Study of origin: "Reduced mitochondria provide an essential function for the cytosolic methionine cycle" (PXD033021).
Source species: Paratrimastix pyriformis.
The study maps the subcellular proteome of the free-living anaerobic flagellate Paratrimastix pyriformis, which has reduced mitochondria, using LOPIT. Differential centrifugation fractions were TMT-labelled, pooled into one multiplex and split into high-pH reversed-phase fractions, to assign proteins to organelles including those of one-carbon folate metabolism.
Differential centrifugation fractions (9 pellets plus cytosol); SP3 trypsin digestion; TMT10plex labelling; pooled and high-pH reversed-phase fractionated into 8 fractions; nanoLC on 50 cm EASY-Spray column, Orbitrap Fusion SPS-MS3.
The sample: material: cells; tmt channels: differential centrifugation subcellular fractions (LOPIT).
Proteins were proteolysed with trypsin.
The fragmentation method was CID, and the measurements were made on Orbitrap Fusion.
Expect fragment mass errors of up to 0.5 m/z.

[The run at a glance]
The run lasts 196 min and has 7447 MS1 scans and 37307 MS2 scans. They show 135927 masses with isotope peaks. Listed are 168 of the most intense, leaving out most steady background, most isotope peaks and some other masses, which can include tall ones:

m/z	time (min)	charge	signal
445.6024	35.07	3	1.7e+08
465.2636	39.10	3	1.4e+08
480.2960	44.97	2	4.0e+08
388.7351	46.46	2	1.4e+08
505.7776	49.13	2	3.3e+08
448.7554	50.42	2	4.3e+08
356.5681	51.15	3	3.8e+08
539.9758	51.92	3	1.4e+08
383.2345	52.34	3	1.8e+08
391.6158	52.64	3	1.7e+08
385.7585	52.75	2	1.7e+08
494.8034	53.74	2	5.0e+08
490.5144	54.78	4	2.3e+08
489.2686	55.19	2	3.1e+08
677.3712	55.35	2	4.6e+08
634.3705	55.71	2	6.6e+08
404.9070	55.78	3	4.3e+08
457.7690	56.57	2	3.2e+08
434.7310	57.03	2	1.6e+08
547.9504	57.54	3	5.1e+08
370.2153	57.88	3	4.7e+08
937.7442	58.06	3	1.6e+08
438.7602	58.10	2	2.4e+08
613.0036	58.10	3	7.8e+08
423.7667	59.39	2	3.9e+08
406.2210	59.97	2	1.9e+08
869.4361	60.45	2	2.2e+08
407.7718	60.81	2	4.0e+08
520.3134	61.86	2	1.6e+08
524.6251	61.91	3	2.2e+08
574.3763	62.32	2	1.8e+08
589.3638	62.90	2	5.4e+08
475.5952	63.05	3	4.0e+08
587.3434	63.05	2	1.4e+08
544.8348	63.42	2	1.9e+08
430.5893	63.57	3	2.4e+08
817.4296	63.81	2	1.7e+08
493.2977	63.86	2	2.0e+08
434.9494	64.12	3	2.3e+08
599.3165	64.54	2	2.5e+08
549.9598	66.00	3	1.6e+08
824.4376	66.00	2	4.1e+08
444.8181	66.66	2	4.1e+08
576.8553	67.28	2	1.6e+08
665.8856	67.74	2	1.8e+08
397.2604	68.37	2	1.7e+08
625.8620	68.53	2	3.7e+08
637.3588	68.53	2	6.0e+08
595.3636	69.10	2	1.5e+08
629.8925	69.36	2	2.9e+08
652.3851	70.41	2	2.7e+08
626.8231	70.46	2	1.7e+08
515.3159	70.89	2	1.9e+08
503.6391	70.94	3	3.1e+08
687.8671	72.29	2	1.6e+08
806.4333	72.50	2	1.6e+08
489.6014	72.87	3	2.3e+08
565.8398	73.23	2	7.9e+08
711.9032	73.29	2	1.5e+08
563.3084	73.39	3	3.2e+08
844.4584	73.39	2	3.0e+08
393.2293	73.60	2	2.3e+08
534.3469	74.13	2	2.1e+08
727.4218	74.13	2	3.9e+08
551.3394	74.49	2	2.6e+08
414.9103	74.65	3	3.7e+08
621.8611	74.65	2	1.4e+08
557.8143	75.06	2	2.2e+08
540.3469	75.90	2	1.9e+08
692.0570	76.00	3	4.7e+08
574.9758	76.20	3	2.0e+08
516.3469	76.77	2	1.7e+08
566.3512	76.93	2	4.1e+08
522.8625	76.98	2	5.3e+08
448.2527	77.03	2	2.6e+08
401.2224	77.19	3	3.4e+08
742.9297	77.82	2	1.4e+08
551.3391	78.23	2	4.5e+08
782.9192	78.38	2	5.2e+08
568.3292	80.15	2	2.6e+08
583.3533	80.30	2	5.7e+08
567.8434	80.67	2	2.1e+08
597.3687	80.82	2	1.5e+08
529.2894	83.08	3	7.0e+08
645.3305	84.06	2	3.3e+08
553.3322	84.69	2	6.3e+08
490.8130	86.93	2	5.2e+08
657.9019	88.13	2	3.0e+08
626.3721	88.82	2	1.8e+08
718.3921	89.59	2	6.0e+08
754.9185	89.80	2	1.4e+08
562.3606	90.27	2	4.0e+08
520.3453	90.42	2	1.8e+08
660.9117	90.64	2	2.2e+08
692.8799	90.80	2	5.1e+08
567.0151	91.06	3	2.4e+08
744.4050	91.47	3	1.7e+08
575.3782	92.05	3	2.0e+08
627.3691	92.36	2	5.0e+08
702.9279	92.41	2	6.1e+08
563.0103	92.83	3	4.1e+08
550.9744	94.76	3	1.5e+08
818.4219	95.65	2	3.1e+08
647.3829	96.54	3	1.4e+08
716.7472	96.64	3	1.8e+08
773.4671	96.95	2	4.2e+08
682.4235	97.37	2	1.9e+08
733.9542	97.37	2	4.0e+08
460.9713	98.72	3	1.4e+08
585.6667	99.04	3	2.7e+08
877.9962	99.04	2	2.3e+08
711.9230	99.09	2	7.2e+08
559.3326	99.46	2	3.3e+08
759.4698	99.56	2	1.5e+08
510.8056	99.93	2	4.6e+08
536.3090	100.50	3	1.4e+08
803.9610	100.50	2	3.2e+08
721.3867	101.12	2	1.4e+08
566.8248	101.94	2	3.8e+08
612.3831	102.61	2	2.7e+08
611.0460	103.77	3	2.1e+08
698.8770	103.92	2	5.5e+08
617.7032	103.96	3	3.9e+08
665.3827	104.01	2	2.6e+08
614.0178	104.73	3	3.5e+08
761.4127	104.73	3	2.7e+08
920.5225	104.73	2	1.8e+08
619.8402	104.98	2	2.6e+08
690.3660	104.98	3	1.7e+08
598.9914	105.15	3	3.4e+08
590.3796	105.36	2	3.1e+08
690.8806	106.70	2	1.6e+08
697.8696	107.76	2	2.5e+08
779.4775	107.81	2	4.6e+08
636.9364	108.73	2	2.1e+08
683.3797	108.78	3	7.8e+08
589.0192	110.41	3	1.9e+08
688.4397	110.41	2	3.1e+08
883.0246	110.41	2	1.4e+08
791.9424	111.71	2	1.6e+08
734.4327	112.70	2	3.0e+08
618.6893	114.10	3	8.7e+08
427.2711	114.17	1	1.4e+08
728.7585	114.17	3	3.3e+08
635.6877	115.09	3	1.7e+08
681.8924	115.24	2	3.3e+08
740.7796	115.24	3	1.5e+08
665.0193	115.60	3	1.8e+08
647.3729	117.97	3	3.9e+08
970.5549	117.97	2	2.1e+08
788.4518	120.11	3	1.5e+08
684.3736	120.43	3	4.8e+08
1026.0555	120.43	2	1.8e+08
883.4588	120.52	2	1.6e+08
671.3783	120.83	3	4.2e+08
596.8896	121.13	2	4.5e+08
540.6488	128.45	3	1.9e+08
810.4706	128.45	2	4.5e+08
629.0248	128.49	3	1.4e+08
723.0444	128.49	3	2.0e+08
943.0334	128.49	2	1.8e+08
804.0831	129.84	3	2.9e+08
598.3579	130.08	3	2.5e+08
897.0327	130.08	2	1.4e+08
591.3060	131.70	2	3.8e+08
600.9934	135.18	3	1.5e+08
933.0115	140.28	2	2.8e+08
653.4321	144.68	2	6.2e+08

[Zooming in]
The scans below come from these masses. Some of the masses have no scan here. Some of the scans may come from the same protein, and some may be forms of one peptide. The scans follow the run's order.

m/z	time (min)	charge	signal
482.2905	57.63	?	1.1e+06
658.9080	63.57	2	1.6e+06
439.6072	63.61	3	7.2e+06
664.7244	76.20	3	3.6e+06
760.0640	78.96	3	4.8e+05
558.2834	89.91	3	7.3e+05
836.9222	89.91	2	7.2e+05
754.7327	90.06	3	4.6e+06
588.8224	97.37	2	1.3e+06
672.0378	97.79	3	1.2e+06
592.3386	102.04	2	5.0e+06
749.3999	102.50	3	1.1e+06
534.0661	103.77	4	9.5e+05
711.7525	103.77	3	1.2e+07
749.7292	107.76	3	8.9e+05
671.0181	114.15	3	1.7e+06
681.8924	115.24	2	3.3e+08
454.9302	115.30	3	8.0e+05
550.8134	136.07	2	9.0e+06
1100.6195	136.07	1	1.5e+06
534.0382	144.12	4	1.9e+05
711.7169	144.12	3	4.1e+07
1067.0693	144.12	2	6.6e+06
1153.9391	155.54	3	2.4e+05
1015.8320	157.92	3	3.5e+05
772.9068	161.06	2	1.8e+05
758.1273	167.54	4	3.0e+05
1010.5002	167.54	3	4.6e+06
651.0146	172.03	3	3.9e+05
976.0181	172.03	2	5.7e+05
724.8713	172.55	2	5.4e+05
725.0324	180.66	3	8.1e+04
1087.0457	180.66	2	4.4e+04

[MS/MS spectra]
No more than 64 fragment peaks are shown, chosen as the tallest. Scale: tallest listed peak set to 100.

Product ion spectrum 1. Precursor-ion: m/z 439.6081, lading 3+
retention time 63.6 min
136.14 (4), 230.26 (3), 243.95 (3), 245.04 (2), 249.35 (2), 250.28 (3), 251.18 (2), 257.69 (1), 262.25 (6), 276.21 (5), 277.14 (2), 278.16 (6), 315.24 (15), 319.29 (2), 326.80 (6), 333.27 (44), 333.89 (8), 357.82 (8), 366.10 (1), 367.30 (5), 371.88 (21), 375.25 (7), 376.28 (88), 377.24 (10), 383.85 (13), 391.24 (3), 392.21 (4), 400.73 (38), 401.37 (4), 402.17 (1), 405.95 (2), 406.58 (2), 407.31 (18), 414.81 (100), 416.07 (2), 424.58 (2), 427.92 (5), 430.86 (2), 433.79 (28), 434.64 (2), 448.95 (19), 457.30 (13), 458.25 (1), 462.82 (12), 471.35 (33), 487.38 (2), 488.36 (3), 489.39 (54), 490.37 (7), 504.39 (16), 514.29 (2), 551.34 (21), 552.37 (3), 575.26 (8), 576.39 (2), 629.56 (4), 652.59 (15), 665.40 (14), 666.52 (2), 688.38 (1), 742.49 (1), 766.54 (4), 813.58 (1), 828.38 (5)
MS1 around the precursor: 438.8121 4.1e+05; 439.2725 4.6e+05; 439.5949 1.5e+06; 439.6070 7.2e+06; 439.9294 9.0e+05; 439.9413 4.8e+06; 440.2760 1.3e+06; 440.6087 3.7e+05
Matches:
  [+229.1629]-HALNYLK[+229.1629], probability 99%
Fragment assignments: 376.28 [y1], 489.39 [y2], 652.59 [y3], 326.80 [y3(2+)], 766.54 [y4], 383.85 [y4(2+)], 367.30 [b1], 551.34 [b3], 276.21 [b3(2+)], 665.40 [b4], 333.27 [b4(2+)], 828.38 [b5], 414.81 [b5(2+)], 471.35 [b6(2+) or y2-H2O], 433.79 [parent-H2O(3+)], 136.14 [Y immonium], 377.24 [y1 M+1], 490.37 [y2 M+1], 552.37 [b3 M+1], 666.52 [b4 M+1]

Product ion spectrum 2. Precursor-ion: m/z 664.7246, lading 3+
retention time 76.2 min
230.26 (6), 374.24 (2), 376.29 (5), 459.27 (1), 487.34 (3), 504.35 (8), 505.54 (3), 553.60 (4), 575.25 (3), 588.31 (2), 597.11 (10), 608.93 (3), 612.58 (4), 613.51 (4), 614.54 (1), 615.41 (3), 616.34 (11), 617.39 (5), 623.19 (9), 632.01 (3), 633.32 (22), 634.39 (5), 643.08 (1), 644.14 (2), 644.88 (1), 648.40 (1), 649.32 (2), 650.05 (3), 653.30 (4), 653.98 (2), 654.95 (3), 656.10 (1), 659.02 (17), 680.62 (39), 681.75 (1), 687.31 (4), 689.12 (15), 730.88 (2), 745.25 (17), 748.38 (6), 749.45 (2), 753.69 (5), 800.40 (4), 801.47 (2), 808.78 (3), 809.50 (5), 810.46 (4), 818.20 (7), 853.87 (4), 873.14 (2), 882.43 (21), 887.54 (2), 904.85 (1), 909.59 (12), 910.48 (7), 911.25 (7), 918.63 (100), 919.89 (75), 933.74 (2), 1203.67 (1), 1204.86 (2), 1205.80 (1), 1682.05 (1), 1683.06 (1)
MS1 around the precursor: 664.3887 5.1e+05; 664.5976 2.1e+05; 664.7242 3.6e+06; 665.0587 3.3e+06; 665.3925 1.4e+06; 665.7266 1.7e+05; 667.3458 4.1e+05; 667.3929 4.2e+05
Matches:
  [+229.1629]-GSLEALSK[+229.1629]DEQK[+229.1629], probability 99%
Fragment assignments: 376.29 [y1], 504.35 [y2], 633.32 [y3], 748.38 [y4], 597.11 [y6(2+)], 653.30 [y7(2+)], 689.12 [y8(2+)], 753.69 [y9(2+)], 374.24 [b2], 616.34 [b4], 687.31 [b5], 887.54 [b7], 623.19 [b8(2+)], 680.62 [b9(2+)], 745.25 [b10(2+)], 615.41 [y3-H2O], 659.02 [parent-H2O(3+)], 505.54 [y2 M+1], 617.39 [b4 M+1], 634.39 [y3 M+1], 749.45 [y4 M+1]

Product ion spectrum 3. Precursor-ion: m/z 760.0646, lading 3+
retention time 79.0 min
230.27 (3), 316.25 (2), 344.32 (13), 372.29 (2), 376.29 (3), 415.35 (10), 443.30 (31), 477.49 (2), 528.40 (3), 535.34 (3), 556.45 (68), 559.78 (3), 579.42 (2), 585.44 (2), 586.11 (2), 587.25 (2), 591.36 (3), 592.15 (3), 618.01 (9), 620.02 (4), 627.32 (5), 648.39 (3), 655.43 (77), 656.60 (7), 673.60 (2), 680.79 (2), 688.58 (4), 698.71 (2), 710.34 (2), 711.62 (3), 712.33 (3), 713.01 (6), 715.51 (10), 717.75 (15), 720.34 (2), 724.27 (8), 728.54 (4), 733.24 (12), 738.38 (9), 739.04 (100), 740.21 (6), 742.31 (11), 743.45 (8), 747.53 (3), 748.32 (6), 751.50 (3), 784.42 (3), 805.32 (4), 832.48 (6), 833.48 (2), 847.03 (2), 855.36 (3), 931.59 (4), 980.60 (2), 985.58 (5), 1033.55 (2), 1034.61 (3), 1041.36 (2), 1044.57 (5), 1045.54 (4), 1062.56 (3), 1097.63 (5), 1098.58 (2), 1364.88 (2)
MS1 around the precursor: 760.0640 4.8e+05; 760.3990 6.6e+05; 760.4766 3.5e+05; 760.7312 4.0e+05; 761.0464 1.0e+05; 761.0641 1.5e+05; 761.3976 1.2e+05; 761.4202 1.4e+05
Matches:
  [+229.1629]-QM[+15.9949]IVDVIHGGQAC[+57.0215]M[+15.9949]TK[+229.1629], probability 99%
Fragment assignments: 376.29 [y1], 784.42 [y4], 855.36 [y5], 1097.63 [y8], 618.01 [y9(2+)], 724.27 [y11(2+)], 832.48 [b5], 931.59 [b6], 1044.57 [b7], 591.36 [b8(2+)], 620.02 [b9(2+)], 648.39 [b10(2+)], 712.33 [b11(2+)], 739.04 [b12-H2O(2+)], 833.48 [b5 M+1], 1045.54 [b7 M+1], 1098.58 [y8 M+1]

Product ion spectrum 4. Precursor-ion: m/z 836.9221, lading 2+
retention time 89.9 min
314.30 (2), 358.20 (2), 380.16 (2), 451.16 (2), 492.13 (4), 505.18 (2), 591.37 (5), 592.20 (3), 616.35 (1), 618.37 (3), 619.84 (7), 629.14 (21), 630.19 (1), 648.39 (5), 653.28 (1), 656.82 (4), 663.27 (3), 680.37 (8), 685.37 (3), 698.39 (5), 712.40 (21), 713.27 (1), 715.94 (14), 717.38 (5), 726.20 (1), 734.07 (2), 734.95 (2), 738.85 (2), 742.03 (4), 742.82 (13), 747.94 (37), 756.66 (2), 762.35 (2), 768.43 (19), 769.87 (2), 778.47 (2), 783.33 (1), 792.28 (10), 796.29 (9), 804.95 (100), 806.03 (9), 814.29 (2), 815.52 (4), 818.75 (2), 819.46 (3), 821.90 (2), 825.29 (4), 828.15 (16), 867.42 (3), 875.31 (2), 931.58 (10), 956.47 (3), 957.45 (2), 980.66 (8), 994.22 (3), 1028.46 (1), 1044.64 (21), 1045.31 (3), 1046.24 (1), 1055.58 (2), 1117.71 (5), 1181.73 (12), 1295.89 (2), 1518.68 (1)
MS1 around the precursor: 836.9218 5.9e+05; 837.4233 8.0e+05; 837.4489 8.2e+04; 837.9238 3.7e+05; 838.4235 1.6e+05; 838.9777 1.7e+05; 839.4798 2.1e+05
Compared with scan 3, the neutral mass is about 605.34 Da lighter. The peaks in common include that scan's b6, b7 and b11(2+). Moved by the same mass: scan 3's y8 to 492.13 (y5 here).
Matches:
  [+229.1629]-QM[+15.9949]IVDVIHGGQAC[+57.0215], probability 99%
Fragment assignments: 492.13 [y5], 629.14 [y6], 956.47 [y9], 1055.58 [y10], 358.20 [b1], 505.18 [b2], 618.37 [b3], 717.38 [b4], 931.58 [b6], 1044.64 [b7], 1181.73 [b8], 712.40 [b11(2+)], 747.94 [b12(2+)], 814.29 [b5-H2O], 815.52 [b5-NH3], 828.15 [parent-H2O(2+)], 630.19 [y6 M+1], 957.45 [y9 M+1]

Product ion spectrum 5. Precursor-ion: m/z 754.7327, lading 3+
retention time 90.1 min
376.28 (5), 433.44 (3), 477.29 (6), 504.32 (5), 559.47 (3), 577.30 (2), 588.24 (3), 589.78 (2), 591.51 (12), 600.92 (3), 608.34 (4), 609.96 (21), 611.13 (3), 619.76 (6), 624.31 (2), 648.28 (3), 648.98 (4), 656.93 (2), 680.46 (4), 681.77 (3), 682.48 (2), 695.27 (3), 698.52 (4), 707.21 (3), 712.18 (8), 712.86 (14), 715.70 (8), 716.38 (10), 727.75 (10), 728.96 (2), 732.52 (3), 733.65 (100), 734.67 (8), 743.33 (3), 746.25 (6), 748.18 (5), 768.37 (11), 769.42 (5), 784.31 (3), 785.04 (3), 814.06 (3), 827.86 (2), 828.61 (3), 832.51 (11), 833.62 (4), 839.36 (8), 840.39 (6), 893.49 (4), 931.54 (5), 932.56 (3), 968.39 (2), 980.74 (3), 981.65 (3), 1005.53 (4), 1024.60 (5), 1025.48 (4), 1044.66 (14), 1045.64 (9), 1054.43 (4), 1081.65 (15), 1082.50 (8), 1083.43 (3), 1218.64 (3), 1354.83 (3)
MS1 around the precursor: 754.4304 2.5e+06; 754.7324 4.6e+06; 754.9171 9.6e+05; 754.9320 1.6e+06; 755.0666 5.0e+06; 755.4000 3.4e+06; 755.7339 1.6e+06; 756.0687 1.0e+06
Against scan 3, this peptide measures about 16.00 Da lighter. Recurring here: scan 3's b5, b6, b7, b8(2+) and y1. Moved by the same mass, divided by the ion's charge: scan 3's y4 to 768.37, y5 to 839.36, y8 to 1081.65, y9(2+) to 609.96.
Matches:
  [+229.1629]-QM[+15.9949]IVDVIHGGQAC[+57.0215]MTK[+229.1629], probability 98%
Fragment assignments: 376.28 [y1], 608.34 [y3], 768.37 [y4], 839.36 [y5], 1024.60 [y7], 1081.65 [y8], 1218.64 [y9], 609.96 [y9(2+)], 832.51 [b5], 931.54 [b6], 1044.66 [b7], 591.51 [b8(2+)], 712.86 [b11(2+)], 893.49 [b14(2+)], 769.42 [y4 M+1], 833.62 [b5 M+1], 932.56 [b6 M+1], 1025.48 [y7 M+1], 1045.64 [b7 M+1], 1082.50 [y8 M+1]

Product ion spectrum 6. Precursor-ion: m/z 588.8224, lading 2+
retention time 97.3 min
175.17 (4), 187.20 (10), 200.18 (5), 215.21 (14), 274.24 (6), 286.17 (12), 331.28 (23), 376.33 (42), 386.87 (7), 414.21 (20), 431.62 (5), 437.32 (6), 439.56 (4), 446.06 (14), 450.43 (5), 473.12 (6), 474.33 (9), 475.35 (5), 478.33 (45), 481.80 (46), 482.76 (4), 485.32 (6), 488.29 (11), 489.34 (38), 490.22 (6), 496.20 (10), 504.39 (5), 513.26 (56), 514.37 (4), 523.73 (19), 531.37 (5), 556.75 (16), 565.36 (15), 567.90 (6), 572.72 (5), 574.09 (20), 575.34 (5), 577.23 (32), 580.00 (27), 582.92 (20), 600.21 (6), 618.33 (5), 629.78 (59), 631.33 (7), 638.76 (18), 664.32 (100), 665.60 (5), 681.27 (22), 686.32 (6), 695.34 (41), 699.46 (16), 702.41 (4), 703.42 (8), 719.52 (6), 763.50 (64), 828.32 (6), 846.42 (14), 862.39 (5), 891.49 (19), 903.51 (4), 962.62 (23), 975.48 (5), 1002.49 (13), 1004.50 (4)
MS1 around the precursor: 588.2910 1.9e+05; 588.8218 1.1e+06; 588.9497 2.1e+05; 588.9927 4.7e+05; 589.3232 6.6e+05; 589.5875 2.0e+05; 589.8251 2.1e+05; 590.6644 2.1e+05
Matches:
  DVAQVSVFGVR, probability 99%
Fragment assignments: 175.17 [y1], 274.24 [y2], 331.28 [y3], 478.33 [y4], 577.23 [y5], 664.32 [y6], 763.50 [y7], 891.49 [y8], 962.62 [y9], 481.80 [y9(2+)], 531.37 [y10(2+)], 215.21 [b2], 286.17 [b3], 414.21 [b4], 513.26 [b5], 600.21 [b6], 699.46 [b7], 846.42 [b8], 903.51 [b9], 1002.49 [b10], 496.20 [b5-NH3], 187.20 [a2], 485.32 [a5], 580.00 [parent-H2O(2+)], 514.37 [b5 M+1]

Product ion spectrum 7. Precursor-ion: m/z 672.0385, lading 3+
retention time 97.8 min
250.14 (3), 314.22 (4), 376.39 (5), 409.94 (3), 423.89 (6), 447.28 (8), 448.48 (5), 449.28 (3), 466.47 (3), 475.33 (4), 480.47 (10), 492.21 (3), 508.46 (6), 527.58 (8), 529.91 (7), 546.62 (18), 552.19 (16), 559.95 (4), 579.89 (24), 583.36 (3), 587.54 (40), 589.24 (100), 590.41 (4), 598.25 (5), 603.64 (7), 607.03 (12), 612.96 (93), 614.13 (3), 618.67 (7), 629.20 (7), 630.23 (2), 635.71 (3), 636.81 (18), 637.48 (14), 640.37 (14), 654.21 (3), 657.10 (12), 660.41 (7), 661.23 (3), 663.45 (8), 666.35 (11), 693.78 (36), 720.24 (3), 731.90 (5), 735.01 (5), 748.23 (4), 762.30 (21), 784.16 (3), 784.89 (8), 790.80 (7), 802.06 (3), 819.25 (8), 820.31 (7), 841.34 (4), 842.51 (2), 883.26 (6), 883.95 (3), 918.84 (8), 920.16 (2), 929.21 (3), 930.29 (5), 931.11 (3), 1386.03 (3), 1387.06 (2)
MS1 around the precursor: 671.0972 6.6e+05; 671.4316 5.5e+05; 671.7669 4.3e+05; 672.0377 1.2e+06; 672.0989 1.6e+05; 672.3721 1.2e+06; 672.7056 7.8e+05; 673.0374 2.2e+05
Relative to scan 4, this peptide measures about 341.26 Da heavier. Shared peaks include that scan's y5 and y6. Moved by the same mass, divided by the ion's charge: scan 4's b7 to 1386.03 (b8 here), b11(2+) to 883.26 (b12(2+) here), b12(2+) to 918.84 (b13(2+) here).
Matches:
  [+229.1629]-K[+229.1629]QMIVDVIHGGQAC[+57.0215], probability 99%
Fragment assignments: 250.14 [y2], 492.21 [y5], 629.20 [y6], 841.34 [y8], 423.89 [b3(2+)], 480.47 [b4(2+)], 529.91 [b5(2+)], 636.81 [b7(2+)], 1386.03 [b8], 693.78 [b8(2+)], 762.30 [b9(2+)], 819.25 [b11(2+)], 546.62 [b11(3+)], 883.26 [b12(2+)], 589.24 [b12(3+)], 918.84 [b13(2+)], 612.96 [b13(3+)], 587.54 [b1 or b6(2+)], 607.03 [b13-H2O(3+) or b13-NH3(3+)], 666.35 [parent-H2O(3+)], 630.23 [y6 M+1], 842.51 [y8 M+1], 1387.06 [b8 M+1]

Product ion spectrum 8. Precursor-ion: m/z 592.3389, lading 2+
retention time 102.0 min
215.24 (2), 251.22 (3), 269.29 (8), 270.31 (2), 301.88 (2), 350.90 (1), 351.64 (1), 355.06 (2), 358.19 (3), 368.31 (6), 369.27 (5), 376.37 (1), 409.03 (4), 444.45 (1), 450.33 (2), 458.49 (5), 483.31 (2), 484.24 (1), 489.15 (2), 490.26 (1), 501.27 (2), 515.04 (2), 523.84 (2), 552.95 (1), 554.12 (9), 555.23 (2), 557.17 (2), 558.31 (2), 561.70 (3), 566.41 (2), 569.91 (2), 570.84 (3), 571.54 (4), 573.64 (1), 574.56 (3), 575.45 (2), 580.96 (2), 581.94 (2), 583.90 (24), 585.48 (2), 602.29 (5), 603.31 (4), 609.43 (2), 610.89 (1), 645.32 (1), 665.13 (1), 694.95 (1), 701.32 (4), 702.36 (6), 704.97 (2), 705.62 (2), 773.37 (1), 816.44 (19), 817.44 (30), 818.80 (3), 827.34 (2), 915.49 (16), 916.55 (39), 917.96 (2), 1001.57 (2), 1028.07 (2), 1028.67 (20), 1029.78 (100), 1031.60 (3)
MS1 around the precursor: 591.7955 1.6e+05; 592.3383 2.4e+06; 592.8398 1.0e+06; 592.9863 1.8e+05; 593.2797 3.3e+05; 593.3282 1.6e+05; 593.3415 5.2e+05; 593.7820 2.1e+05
Matches:
  [+229.1629]-QMIVDVIH, probability 99%
Fragment assignments: 269.29 [y2], 368.31 [y3], 483.31 [y4], 358.19 [b1], 489.15 [b2], 602.29 [b3], 701.32 [b4], 816.44 [b5], 915.49 [b6], 1028.67 [b7], 251.22 [y2-H2O]

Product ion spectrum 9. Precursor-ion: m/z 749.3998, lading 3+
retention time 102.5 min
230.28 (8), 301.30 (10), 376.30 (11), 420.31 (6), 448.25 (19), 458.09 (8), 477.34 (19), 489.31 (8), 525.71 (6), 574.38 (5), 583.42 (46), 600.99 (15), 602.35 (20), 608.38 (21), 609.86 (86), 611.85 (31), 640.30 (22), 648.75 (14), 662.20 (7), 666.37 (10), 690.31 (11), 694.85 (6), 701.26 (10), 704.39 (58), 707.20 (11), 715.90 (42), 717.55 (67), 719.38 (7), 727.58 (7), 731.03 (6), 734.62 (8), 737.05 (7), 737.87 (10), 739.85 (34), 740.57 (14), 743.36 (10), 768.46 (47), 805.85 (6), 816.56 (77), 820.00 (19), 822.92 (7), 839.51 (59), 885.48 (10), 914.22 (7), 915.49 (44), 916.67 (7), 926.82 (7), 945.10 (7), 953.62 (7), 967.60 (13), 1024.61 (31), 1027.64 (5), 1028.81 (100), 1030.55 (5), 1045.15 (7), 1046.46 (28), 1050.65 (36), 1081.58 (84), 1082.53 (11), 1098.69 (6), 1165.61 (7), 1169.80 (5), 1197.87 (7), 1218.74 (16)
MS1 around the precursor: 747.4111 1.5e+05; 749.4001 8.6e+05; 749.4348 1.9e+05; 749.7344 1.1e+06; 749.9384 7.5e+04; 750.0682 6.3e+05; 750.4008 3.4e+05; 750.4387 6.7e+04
Compared with scan 5, the neutral mass is about 16.00 Da lighter. Recurring here: scan 5's y1, y3, y4, y5, y7, y8, y9 and y9(2+). Shifted by that mass, divided by the ion's charge: scan 5's b5 to 816.56, b6 to 915.49, b7 to 1028.81, b8(2+) to 583.42, b11(2+) to 704.39.
Matches:
  [+229.1629]-QMIVDVIHGGQAC[+57.0215]MTK[+229.1629], probability 99%
Fragment assignments: 376.30 [y1], 477.34 [y2], 608.38 [y3], 768.46 [y4], 839.51 [y5], 420.31 [y5(2+)], 967.60 [y6], 1024.61 [y7], 1081.58 [y8], 1218.74 [y9], 609.86 [y9(2+)], 666.37 [y10(2+)], 715.90 [y11(2+)], 822.92 [y13(2+)], 945.10 [y15(2+)], 489.31 [b2], 602.35 [b3], 816.56 [b5], 915.49 [b6], 1028.81 [b7], 1165.61 [b8], 583.42 [b8(2+)], 611.85 [b9(2+)], 640.30 [b10(2+)], 704.39 [b11(2+)], 739.85 [b12(2+)], 820.00 [b13(2+)], 885.48 [b14(2+)], 600.99 [y9-H2O(2+)], 731.03 [b12-H2O(2+)], 916.67 [b6 M+1], 1082.53 [y8 M+1]

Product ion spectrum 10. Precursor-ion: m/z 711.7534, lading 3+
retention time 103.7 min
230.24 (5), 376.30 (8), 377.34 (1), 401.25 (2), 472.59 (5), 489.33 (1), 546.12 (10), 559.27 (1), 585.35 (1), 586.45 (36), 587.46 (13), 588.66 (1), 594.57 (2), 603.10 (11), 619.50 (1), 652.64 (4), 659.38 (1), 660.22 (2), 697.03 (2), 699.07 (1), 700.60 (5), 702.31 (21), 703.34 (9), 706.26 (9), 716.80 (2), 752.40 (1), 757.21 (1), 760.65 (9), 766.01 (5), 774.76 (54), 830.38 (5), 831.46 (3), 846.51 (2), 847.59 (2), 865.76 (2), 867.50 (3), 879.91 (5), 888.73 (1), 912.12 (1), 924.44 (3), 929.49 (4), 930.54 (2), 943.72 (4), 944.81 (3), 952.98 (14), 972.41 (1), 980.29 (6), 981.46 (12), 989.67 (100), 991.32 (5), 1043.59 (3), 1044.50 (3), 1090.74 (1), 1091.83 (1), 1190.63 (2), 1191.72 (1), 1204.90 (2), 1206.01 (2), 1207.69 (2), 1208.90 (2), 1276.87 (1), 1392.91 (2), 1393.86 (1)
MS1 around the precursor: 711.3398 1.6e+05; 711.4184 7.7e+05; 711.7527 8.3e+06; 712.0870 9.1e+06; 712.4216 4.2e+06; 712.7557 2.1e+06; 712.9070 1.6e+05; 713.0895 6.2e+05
Matches:
  [+229.1629]-GNWDQVNFK[+229.1629]PLK[+229.1629], probability 99%
Fragment assignments: 376.30 [y1], 586.45 [y3], 943.72 [y4], 546.12 [y5(2+)], 603.10 [y6(2+)], 652.64 [y7(2+)], 867.50 [y10(2+)], 702.31 [b4], 830.38 [b5], 929.49 [b6], 1043.59 [b7], 1190.63 [b8], 774.76 [b9(2+)], 377.34 [y1 M+1], 587.46 [y3 M+1], 703.34 [b4 M+1], 831.46 [b5 M+1], 930.54 [b6 M+1], 944.81 [y4 M+1], 1191.72 [b8 M+1]

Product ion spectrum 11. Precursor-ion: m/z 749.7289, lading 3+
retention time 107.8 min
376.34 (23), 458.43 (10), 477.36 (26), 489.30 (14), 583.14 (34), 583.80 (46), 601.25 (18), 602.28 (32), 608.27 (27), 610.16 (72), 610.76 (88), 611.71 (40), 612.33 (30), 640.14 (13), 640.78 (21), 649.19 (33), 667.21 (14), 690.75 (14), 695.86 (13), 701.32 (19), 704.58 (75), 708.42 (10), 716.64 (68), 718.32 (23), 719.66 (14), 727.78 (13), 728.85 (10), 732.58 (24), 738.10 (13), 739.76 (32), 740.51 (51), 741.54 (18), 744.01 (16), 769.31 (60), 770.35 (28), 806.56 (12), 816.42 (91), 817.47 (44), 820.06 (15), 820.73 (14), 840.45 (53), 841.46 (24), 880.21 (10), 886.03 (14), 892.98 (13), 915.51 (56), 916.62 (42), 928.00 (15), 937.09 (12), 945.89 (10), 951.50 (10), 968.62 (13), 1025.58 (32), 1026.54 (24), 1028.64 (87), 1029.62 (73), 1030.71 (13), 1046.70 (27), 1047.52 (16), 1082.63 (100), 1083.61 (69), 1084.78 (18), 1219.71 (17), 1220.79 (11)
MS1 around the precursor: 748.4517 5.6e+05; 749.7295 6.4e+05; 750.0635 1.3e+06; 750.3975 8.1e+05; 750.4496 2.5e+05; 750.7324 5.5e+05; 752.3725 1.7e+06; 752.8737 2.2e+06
Matches: unknown

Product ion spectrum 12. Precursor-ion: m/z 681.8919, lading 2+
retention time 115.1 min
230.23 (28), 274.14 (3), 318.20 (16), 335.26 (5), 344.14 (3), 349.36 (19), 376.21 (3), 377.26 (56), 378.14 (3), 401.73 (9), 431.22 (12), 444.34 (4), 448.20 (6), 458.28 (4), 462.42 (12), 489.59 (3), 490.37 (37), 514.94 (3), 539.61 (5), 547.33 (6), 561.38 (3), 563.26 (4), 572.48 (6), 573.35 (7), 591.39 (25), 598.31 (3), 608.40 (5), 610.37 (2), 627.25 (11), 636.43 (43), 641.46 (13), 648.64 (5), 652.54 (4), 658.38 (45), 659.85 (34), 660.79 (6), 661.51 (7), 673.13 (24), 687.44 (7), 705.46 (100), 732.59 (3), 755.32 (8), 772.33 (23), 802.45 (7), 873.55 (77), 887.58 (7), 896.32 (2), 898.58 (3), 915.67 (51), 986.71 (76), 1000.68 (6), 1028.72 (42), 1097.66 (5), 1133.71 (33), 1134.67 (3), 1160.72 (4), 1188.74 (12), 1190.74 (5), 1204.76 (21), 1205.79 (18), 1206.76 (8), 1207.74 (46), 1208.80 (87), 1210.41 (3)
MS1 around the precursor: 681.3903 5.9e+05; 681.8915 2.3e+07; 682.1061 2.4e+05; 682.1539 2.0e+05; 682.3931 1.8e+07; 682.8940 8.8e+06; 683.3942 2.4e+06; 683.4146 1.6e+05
Matches:
  [+229.1629]-FITNPLLC[+57.0215]R, probability 99%
Fragment assignments: 335.26 [y2], 448.20 [y3], 561.38 [y4], 658.38 [y5], 772.33 [y6], 873.55 [y7], 986.71 [y8], 377.26 [b1], 490.37 [b2], 591.39 [b3], 705.46 [b4], 802.45 [b5], 915.67 [b6], 1028.72 [b7], 1188.74 [b8], 318.20 [y2-NH3], 431.22 [y3-NH3], 641.46 [y5-NH3], 573.35 [b3-H2O], 687.44 [b4-H2O], 898.58 [b6-NH3], 349.36 [a1], 462.42 [a2], 887.58 [a6], 1000.68 [a7], 1160.72 [a8], 673.13 [parent-H2O(2+)], 378.14 [b1 M+1]

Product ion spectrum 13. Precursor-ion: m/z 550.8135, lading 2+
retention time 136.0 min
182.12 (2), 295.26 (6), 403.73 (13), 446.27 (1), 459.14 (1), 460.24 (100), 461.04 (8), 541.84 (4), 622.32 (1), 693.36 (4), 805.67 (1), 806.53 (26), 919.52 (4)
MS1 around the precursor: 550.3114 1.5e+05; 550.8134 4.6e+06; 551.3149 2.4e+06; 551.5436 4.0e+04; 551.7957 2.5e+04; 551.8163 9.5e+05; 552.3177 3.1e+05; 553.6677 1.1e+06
Matches:
  [+229.1629]-STGFALIY, probability 99%
Fragment assignments: 182.12 [y1], 295.26 [y2], 622.32 [b4], 693.36 [b5], 806.53 [b6], 919.52 [b7], 541.84 [parent-H2O(2+)]

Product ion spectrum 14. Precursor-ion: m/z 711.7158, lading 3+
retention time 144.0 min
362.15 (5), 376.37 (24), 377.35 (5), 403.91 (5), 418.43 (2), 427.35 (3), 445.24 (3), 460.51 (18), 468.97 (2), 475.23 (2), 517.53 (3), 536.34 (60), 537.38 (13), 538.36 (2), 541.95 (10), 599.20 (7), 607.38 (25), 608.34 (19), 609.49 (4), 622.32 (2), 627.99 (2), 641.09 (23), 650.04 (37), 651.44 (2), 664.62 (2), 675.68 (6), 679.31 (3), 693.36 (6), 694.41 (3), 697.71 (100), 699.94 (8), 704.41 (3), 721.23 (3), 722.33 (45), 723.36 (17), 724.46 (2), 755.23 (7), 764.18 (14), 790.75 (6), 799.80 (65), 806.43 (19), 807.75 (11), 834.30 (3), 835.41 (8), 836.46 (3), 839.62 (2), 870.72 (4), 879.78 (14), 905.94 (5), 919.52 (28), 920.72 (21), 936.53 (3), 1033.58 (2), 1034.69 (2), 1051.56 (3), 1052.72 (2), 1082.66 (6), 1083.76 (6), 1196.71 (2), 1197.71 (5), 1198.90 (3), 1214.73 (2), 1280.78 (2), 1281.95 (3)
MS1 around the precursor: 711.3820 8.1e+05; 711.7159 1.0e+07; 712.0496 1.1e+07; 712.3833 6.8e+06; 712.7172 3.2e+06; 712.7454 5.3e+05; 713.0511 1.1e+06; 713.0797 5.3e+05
Relative to scan 13, the neutral mass is about 1032.51 Da heavier. Recurring here: that scan's b4, b5, b6 and b7.
Matches:
  [+229.1629]-STGFALIYDTLDAC[+57.0215]K[+229.1629], probability 99%
Fragment assignments: 376.37 [y1], 536.34 [y2], 607.38 [y3], 722.33 [y4], 835.41 [y5], 936.53 [y6], 1051.56 [y7], 475.23 [b3], 622.32 [b4], 693.36 [b5], 806.43 [b6], 919.52 [b7], 460.51 [b7(2+)], 1082.66 [b8], 541.95 [b8(2+)], 1197.71 [b9], 650.04 [b10(2+)], 764.18 [b12(2+)], 799.80 [b13(2+)], 879.78 [b14(2+)], 704.41 [y4-H2O], 641.09 [b10-H2O(2+)], 697.71 [b11-H2O(2+)], 377.35 [y1 M+1], 537.38 [y2 M+1], 694.41 [b5 M+1], 723.36 [y4 M+1], 836.46 [y5 M+1], 920.72 [b7 M+1], 1052.72 [y7 M+1], 1198.90 [b9 M+1]

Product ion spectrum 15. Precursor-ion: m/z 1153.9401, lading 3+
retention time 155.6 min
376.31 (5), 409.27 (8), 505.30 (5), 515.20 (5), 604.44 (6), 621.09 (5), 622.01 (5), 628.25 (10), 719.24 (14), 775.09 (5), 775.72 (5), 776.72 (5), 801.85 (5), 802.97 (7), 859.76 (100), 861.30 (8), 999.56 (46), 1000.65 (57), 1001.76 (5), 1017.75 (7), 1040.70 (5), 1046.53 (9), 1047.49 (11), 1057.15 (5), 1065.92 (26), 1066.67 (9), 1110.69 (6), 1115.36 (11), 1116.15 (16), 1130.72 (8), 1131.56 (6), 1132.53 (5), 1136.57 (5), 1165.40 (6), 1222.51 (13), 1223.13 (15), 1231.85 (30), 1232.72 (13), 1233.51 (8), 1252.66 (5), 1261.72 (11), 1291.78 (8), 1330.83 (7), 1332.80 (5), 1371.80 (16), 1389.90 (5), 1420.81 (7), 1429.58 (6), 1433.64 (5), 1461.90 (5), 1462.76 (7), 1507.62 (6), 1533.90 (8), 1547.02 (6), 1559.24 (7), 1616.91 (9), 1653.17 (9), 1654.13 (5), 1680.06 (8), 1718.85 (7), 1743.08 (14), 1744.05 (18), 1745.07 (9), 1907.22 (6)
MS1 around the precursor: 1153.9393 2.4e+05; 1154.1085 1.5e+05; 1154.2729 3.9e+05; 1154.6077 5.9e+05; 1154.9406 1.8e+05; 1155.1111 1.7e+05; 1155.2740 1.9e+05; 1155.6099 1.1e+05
Matches:
  [+229.1629]-DMQDTFFMK[+229.1629]DPALMVTMPAGGLVEK[+229.1629], probability 99%
Fragment assignments: 376.31 [y1], 505.30 [y2], 999.56 [y8], 1130.72 [y9], 1231.85 [y10], 1330.83 [y11], 1461.90 [y12], 1743.08 [y15], 719.24 [b4], 801.85 [b9(2+)], 859.76 [b10(2+)], 1065.92 [b14(2+)], 1115.36 [b15(2+)], 1533.90 [b24-H2O(2+)], 1222.51 [b17-H2O(2+) or b17-NH3(2+)], 1131.56 [y9 M+1], 1232.72 [y10 M+1], 1744.05 [y15 M+1]

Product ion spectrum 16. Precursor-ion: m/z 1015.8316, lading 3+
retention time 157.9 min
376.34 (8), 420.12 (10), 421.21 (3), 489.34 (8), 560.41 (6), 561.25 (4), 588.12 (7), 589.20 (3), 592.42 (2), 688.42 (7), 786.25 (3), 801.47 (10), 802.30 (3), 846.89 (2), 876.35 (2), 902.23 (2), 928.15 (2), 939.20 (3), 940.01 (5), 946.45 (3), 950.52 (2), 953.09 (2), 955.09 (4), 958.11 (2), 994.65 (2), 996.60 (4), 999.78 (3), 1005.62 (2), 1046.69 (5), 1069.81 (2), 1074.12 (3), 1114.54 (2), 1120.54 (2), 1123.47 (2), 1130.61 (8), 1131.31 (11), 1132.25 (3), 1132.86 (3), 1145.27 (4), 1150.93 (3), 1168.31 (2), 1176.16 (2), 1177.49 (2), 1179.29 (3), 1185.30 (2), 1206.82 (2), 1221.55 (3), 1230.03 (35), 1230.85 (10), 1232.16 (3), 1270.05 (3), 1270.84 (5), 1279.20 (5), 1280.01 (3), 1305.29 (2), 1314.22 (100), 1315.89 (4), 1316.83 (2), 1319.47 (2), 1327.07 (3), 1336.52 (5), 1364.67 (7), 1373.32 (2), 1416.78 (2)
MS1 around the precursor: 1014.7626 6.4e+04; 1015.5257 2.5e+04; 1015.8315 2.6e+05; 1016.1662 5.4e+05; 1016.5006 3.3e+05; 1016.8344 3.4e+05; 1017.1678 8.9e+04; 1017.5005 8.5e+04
Matches:
  [+42.0106]-M[+15.9949]ETPAPTPATLGEDQC[+57.0215]C[+57.0215]DLVLQALK[+229.1629], probability 99%
Fragment assignments: 376.34 [y1], 489.34 [y2], 560.41 [y3], 688.42 [y4], 801.47 [y5], 1046.69 [y16(2+)], 1130.61 [y18(2+)], 1230.03 [y20(2+)], 420.12 [b3], 588.12 [b5], 786.25 [b7], 1279.20 [b23(2+)], 1270.05 [b23-H2O(2+)], 421.21 [b3 M+1], 589.20 [b5 M+1], 802.30 [y5 M+1]

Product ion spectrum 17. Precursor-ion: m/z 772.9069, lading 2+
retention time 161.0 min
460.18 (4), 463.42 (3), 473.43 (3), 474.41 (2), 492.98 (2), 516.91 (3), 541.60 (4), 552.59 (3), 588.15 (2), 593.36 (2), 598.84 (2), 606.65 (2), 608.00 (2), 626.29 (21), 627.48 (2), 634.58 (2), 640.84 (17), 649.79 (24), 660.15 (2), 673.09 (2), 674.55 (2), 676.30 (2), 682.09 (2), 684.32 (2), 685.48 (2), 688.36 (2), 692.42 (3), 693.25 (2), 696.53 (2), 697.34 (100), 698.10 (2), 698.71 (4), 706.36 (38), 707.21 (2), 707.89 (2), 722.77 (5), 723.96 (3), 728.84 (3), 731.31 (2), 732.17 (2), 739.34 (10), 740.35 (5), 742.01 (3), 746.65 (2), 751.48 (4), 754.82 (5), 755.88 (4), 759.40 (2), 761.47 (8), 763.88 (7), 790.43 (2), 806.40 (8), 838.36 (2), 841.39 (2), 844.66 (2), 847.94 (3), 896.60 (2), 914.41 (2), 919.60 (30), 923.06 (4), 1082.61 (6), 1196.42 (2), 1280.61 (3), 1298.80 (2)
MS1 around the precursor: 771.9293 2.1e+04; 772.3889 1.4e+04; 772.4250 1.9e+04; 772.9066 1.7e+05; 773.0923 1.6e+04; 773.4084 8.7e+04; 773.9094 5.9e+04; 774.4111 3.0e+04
Compared with scan 13, the neutral mass is about 444.19 Da heavier. Recurring here: scan 13's b6 and b7. Moved by the same mass: scan 13's y1 to 626.29 (y5 here), y2 to 739.34 (y6 here).
Matches:
  [+229.1629]-STGFALIYDTLD, probability 99%
Fragment assignments: 626.29 [y5], 739.34 [y6], 806.40 [b6], 919.60 [b7], 1082.61 [b8], 1298.80 [b10], 1280.61 [b10-H2O], 763.88 [parent-H2O(2+)], 627.48 [y5 M+1], 740.35 [y6 M+1]

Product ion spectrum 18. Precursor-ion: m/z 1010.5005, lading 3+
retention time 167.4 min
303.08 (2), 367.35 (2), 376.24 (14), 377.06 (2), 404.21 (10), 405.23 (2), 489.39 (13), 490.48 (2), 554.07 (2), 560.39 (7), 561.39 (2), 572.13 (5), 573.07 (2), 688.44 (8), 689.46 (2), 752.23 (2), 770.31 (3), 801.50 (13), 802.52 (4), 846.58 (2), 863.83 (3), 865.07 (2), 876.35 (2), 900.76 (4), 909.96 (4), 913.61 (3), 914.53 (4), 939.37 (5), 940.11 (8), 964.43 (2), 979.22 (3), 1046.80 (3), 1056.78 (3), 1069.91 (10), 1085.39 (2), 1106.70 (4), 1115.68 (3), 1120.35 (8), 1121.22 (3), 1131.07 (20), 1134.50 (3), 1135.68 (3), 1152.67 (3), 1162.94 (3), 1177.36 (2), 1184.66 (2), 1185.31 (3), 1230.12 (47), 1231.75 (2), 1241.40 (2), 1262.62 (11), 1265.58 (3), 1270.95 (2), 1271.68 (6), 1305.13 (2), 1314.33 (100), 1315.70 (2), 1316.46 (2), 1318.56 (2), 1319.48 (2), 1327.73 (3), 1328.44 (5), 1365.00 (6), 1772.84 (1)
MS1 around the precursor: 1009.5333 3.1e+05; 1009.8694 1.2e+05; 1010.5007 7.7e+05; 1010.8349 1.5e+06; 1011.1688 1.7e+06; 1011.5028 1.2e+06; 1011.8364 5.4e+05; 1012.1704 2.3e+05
Compared with scan 16, the neutral mass is about 15.99 Da lighter. The peaks in common include that scan's y1, y2, y3, y4, y5, y16(2+), y18(2+) and y20(2+). Shifted by that mass: scan 16's b3 to 404.21, b5 to 572.13, b7 to 770.31.
Matches:
  [+42.0106]-METPAPTPATLGEDQC[+57.0215]C[+57.0215]DLVLQALK[+229.1629], probability 99%
Fragment assignments: 376.24 [y1], 489.39 [y2], 560.39 [y3], 688.44 [y4], 801.50 [y5], 939.37 [y14(2+)], 1046.80 [y16(2+)], 1131.07 [y18(2+)], 1230.12 [y20(2+)], 303.08 [b2], 404.21 [b3], 572.13 [b5], 770.31 [b7], 1152.67 [b11], 1327.73 [b24(2+)], 1271.68 [y9-NH3], 1134.50 [b11-H2O], 377.06 [y1 M+1], 405.23 [b3 M+1], 490.48 [y2 M+1], 561.39 [y3 M+1], 573.07 [b5 M+1], 689.46 [y4 M+1], 802.52 [y5 M+1]

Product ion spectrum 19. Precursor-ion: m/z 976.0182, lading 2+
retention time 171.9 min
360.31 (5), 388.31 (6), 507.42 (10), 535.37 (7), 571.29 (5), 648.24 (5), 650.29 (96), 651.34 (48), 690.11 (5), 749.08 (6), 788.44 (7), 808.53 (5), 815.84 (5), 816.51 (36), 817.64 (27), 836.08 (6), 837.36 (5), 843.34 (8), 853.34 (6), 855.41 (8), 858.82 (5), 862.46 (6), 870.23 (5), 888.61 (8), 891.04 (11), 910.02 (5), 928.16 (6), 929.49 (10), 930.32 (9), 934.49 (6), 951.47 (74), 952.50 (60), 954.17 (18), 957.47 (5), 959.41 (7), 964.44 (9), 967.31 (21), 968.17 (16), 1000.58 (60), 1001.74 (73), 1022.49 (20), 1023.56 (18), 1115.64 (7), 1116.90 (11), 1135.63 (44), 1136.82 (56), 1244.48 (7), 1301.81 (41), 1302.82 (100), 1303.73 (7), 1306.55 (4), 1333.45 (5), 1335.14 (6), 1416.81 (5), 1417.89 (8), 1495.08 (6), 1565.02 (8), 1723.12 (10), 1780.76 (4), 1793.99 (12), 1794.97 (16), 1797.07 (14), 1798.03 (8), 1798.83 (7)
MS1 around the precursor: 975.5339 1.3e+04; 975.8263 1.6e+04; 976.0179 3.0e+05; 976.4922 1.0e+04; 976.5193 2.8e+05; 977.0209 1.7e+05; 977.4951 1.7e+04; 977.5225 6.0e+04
Matches:
  [+229.1629]-GTFDWDALPNFLLGR, probability 99%
Fragment assignments: 816.51 [y7], 929.49 [y8], 1000.58 [y9], 1115.64 [y10], 1301.81 [y11], 1416.81 [y12], 388.31 [b2], 535.37 [b3], 650.29 [b4], 951.47 [b6], 1022.49 [b7], 1135.63 [b8], 360.31 [a2], 507.42 [a3], 808.53 [a5], 967.31 [parent-H2O(2+)], 651.34 [b4 M+1]

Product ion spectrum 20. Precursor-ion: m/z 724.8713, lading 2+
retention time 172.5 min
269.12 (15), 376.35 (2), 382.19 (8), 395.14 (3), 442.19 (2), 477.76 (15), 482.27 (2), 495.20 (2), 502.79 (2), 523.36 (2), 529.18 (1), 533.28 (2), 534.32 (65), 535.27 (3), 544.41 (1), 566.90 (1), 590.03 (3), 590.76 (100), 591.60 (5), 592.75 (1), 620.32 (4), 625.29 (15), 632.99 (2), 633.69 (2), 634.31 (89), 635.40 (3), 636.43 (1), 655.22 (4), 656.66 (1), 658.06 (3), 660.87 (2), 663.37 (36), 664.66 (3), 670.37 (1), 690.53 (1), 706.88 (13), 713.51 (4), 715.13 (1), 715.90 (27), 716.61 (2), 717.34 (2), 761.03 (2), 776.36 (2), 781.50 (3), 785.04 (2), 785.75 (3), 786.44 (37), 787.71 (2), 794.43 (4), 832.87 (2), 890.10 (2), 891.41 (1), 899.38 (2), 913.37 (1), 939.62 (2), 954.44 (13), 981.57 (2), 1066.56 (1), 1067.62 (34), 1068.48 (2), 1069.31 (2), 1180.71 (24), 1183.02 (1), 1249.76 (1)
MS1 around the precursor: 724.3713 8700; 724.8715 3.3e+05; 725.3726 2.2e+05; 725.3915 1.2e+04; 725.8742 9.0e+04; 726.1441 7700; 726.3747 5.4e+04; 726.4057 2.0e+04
Matches:
  [+229.1629]-DFYMPALLSY, probability 99%
Fragment assignments: 269.12 [y2], 382.19 [y3], 663.37 [y6], 794.43 [y7], 655.22 [b3], 786.44 [b4], 954.44 [b6], 1067.62 [b7], 1180.71 [b8], 715.90 [parent-H2O(2+)], 1068.48 [b7 M+1]

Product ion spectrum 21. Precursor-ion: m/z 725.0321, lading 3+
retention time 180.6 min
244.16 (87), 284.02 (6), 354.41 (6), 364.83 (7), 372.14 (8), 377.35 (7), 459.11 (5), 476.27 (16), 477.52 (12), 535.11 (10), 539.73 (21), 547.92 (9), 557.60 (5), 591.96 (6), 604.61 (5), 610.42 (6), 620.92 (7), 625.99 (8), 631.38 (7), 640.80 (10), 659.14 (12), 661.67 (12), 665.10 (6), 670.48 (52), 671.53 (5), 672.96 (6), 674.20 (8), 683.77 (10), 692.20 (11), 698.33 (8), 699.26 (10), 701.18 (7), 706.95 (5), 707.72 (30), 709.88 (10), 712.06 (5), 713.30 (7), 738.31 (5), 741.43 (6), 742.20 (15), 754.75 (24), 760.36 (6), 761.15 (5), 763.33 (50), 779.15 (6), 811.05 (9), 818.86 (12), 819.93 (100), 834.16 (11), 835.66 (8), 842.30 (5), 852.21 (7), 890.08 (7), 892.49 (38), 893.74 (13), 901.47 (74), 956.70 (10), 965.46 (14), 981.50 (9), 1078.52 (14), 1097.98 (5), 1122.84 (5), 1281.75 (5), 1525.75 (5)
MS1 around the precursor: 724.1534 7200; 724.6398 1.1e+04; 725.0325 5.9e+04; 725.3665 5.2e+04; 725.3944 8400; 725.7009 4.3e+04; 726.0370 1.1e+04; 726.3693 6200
Matches:
  [+229.1629]-FVESSLWNFDALYQPQ, probability 99%
Fragment assignments: 244.16 [y2], 372.14 [y3], 535.11 [y4], 834.16 [y7], 981.50 [y8], 377.35 [b1], 476.27 [b2], 692.20 [b4], 892.49 [b6], 1078.52 [b7], 670.48 [b9(2+)], 1525.75 [b11], 763.33 [b11(2+)], 819.93 [b12(2+)], 901.47 [b13(2+)], 965.46 [b14(2+)], 631.38 [y5-NH3], 674.20 [b4-H2O], 811.05 [b12-H2O(2+)], 956.70 [b14-H2O(2+)]

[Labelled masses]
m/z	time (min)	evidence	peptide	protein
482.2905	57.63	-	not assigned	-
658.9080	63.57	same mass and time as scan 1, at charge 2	[+229.1629]-HALNYLK[+229.1629]	phenylalanine--tRNA ligase (A0ABQ8UX44)
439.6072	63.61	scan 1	[+229.1629]-HALNYLK[+229.1629]	phenylalanine--tRNA ligase (A0ABQ8UX44)
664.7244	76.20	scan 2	[+229.1629]-GSLEALSK[+229.1629]DEQK[+229.1629]	phenylalanine--tRNA ligase (A0ABQ8UX44)
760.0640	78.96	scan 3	[+229.1629]-QM[+15.9949]IVDVIHGGQAC[+57.0215]M[+15.9949]TK[+229.1629]	40S ribosomal protein S24 (A0ABQ8UAR0)
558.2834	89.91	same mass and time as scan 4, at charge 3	[+229.1629]-QM[+15.9949]IVDVIHGGQAC[+57.0215]	40S ribosomal protein S24 (A0ABQ8UAR0)
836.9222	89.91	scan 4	[+229.1629]-QM[+15.9949]IVDVIHGGQAC[+57.0215]	40S ribosomal protein S24 (A0ABQ8UAR0)
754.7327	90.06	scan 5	[+229.1629]-QM[+15.9949]IVDVIHGGQAC[+57.0215]MTK[+229.1629]	40S ribosomal protein S24 (A0ABQ8UAR0)
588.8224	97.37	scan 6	DVAQVSVFGVR	40S ribosomal protein S24 (A0ABQ8UAR0)
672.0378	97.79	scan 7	[+229.1629]-K[+229.1629]QMIVDVIHGGQAC[+57.0215]	40S ribosomal protein S24 (A0ABQ8UAR0)
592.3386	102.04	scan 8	[+229.1629]-QMIVDVIH	40S ribosomal protein S24 (A0ABQ8UAR0)
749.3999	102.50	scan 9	[+229.1629]-QMIVDVIHGGQAC[+57.0215]MTK[+229.1629]	40S ribosomal protein S24 (A0ABQ8UAR0)
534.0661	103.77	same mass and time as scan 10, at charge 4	[+229.1629]-GNWDQVNFK[+229.1629]PLK[+229.1629]	phenylalanine--tRNA ligase (A0ABQ8UX44)
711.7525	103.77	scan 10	[+229.1629]-GNWDQVNFK[+229.1629]PLK[+229.1629]	phenylalanine--tRNA ligase (A0ABQ8UX44)
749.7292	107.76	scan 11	not assigned	-
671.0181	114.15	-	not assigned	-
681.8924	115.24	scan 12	[+229.1629]-FITNPLLC[+57.0215]R	40S ribosomal protein S24 (A0ABQ8UAR0)
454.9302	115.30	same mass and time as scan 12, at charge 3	[+229.1629]-FITNPLLC[+57.0215]R	40S ribosomal protein S24 (A0ABQ8UAR0)
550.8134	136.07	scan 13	[+229.1629]-STGFALIY	40S ribosomal protein S24 (A0ABQ8UAR0)
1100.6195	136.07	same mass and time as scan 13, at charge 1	[+229.1629]-STGFALIY	40S ribosomal protein S24 (A0ABQ8UAR0)
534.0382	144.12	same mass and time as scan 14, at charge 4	[+229.1629]-STGFALIYDTLDAC[+57.0215]K[+229.1629]	40S ribosomal protein S24 (A0ABQ8UAR0)
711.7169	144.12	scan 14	[+229.1629]-STGFALIYDTLDAC[+57.0215]K[+229.1629]	40S ribosomal protein S24 (A0ABQ8UAR0)
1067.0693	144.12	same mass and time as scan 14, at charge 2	[+229.1629]-STGFALIYDTLDAC[+57.0215]K[+229.1629]	40S ribosomal protein S24 (A0ABQ8UAR0)
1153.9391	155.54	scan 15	[+229.1629]-DMQDTFFMK[+229.1629]DPALMVTMPAGGLVEK[+229.1629]	phenylalanine--tRNA ligase (A0ABQ8UX44)
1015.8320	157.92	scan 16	[+42.0106]-M[+15.9949]ETPAPTPATLGEDQC[+57.0215]C[+57.0215]DLVLQALK[+229.1629]	phenylalanine--tRNA ligase (A0ABQ8UX44)
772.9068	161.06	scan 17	[+229.1629]-STGFALIYDTLD	40S ribosomal protein S24 (A0ABQ8UAR0)
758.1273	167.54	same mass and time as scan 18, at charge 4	[+42.0106]-METPAPTPATLGEDQC[+57.0215]C[+57.0215]DLVLQALK[+229.1629]	phenylalanine--tRNA ligase (A0ABQ8UX44)
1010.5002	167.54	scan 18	[+42.0106]-METPAPTPATLGEDQC[+57.0215]C[+57.0215]DLVLQALK[+229.1629]	phenylalanine--tRNA ligase (A0ABQ8UX44)
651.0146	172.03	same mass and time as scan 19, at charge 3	[+229.1629]-GTFDWDALPNFLLGR	Uncharacterized protein (A0ABQ8UUE1)
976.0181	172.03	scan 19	[+229.1629]-GTFDWDALPNFLLGR	Uncharacterized protein (A0ABQ8UUE1)
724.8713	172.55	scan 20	[+229.1629]-DFYMPALLSY	Uncharacterized protein (A0ABQ8UUE1)
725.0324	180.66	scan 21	[+229.1629]-FVESSLWNFDALYQPQ	phenylalanine--tRNA ligase (A0ABQ8UX44)
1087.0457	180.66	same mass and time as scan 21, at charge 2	[+229.1629]-FVESSLWNFDALYQPQ	phenylalanine--tRNA ligase (A0ABQ8UX44)

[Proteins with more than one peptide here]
- Scans 1, 2, 10, 15, 16, 18 and 21: 6 peptides of phenylalanine--tRNA ligase (PAPYR_1320, A0ABQ8UX44). These scans cover residues 1-25, 110-116, 153-164, 207-218, 258-273 and 279-303 of its 504 residues.
- Scans 3, 4, 5, 6, 7, 8, 9, 12, 13, 14 and 17: 9 peptides of 40S ribosomal protein S24 (PAPYR_10156, A0ABQ8UAR0). These scans cover residues 35-60, 75-85 and 93-107 of its 162 residues.
- Scans 19 and 20: 2 peptides of Uncharacterized protein (PAPYR_3364, A0ABQ8UUE1). These scans cover residues 227-251 of its 458 residues.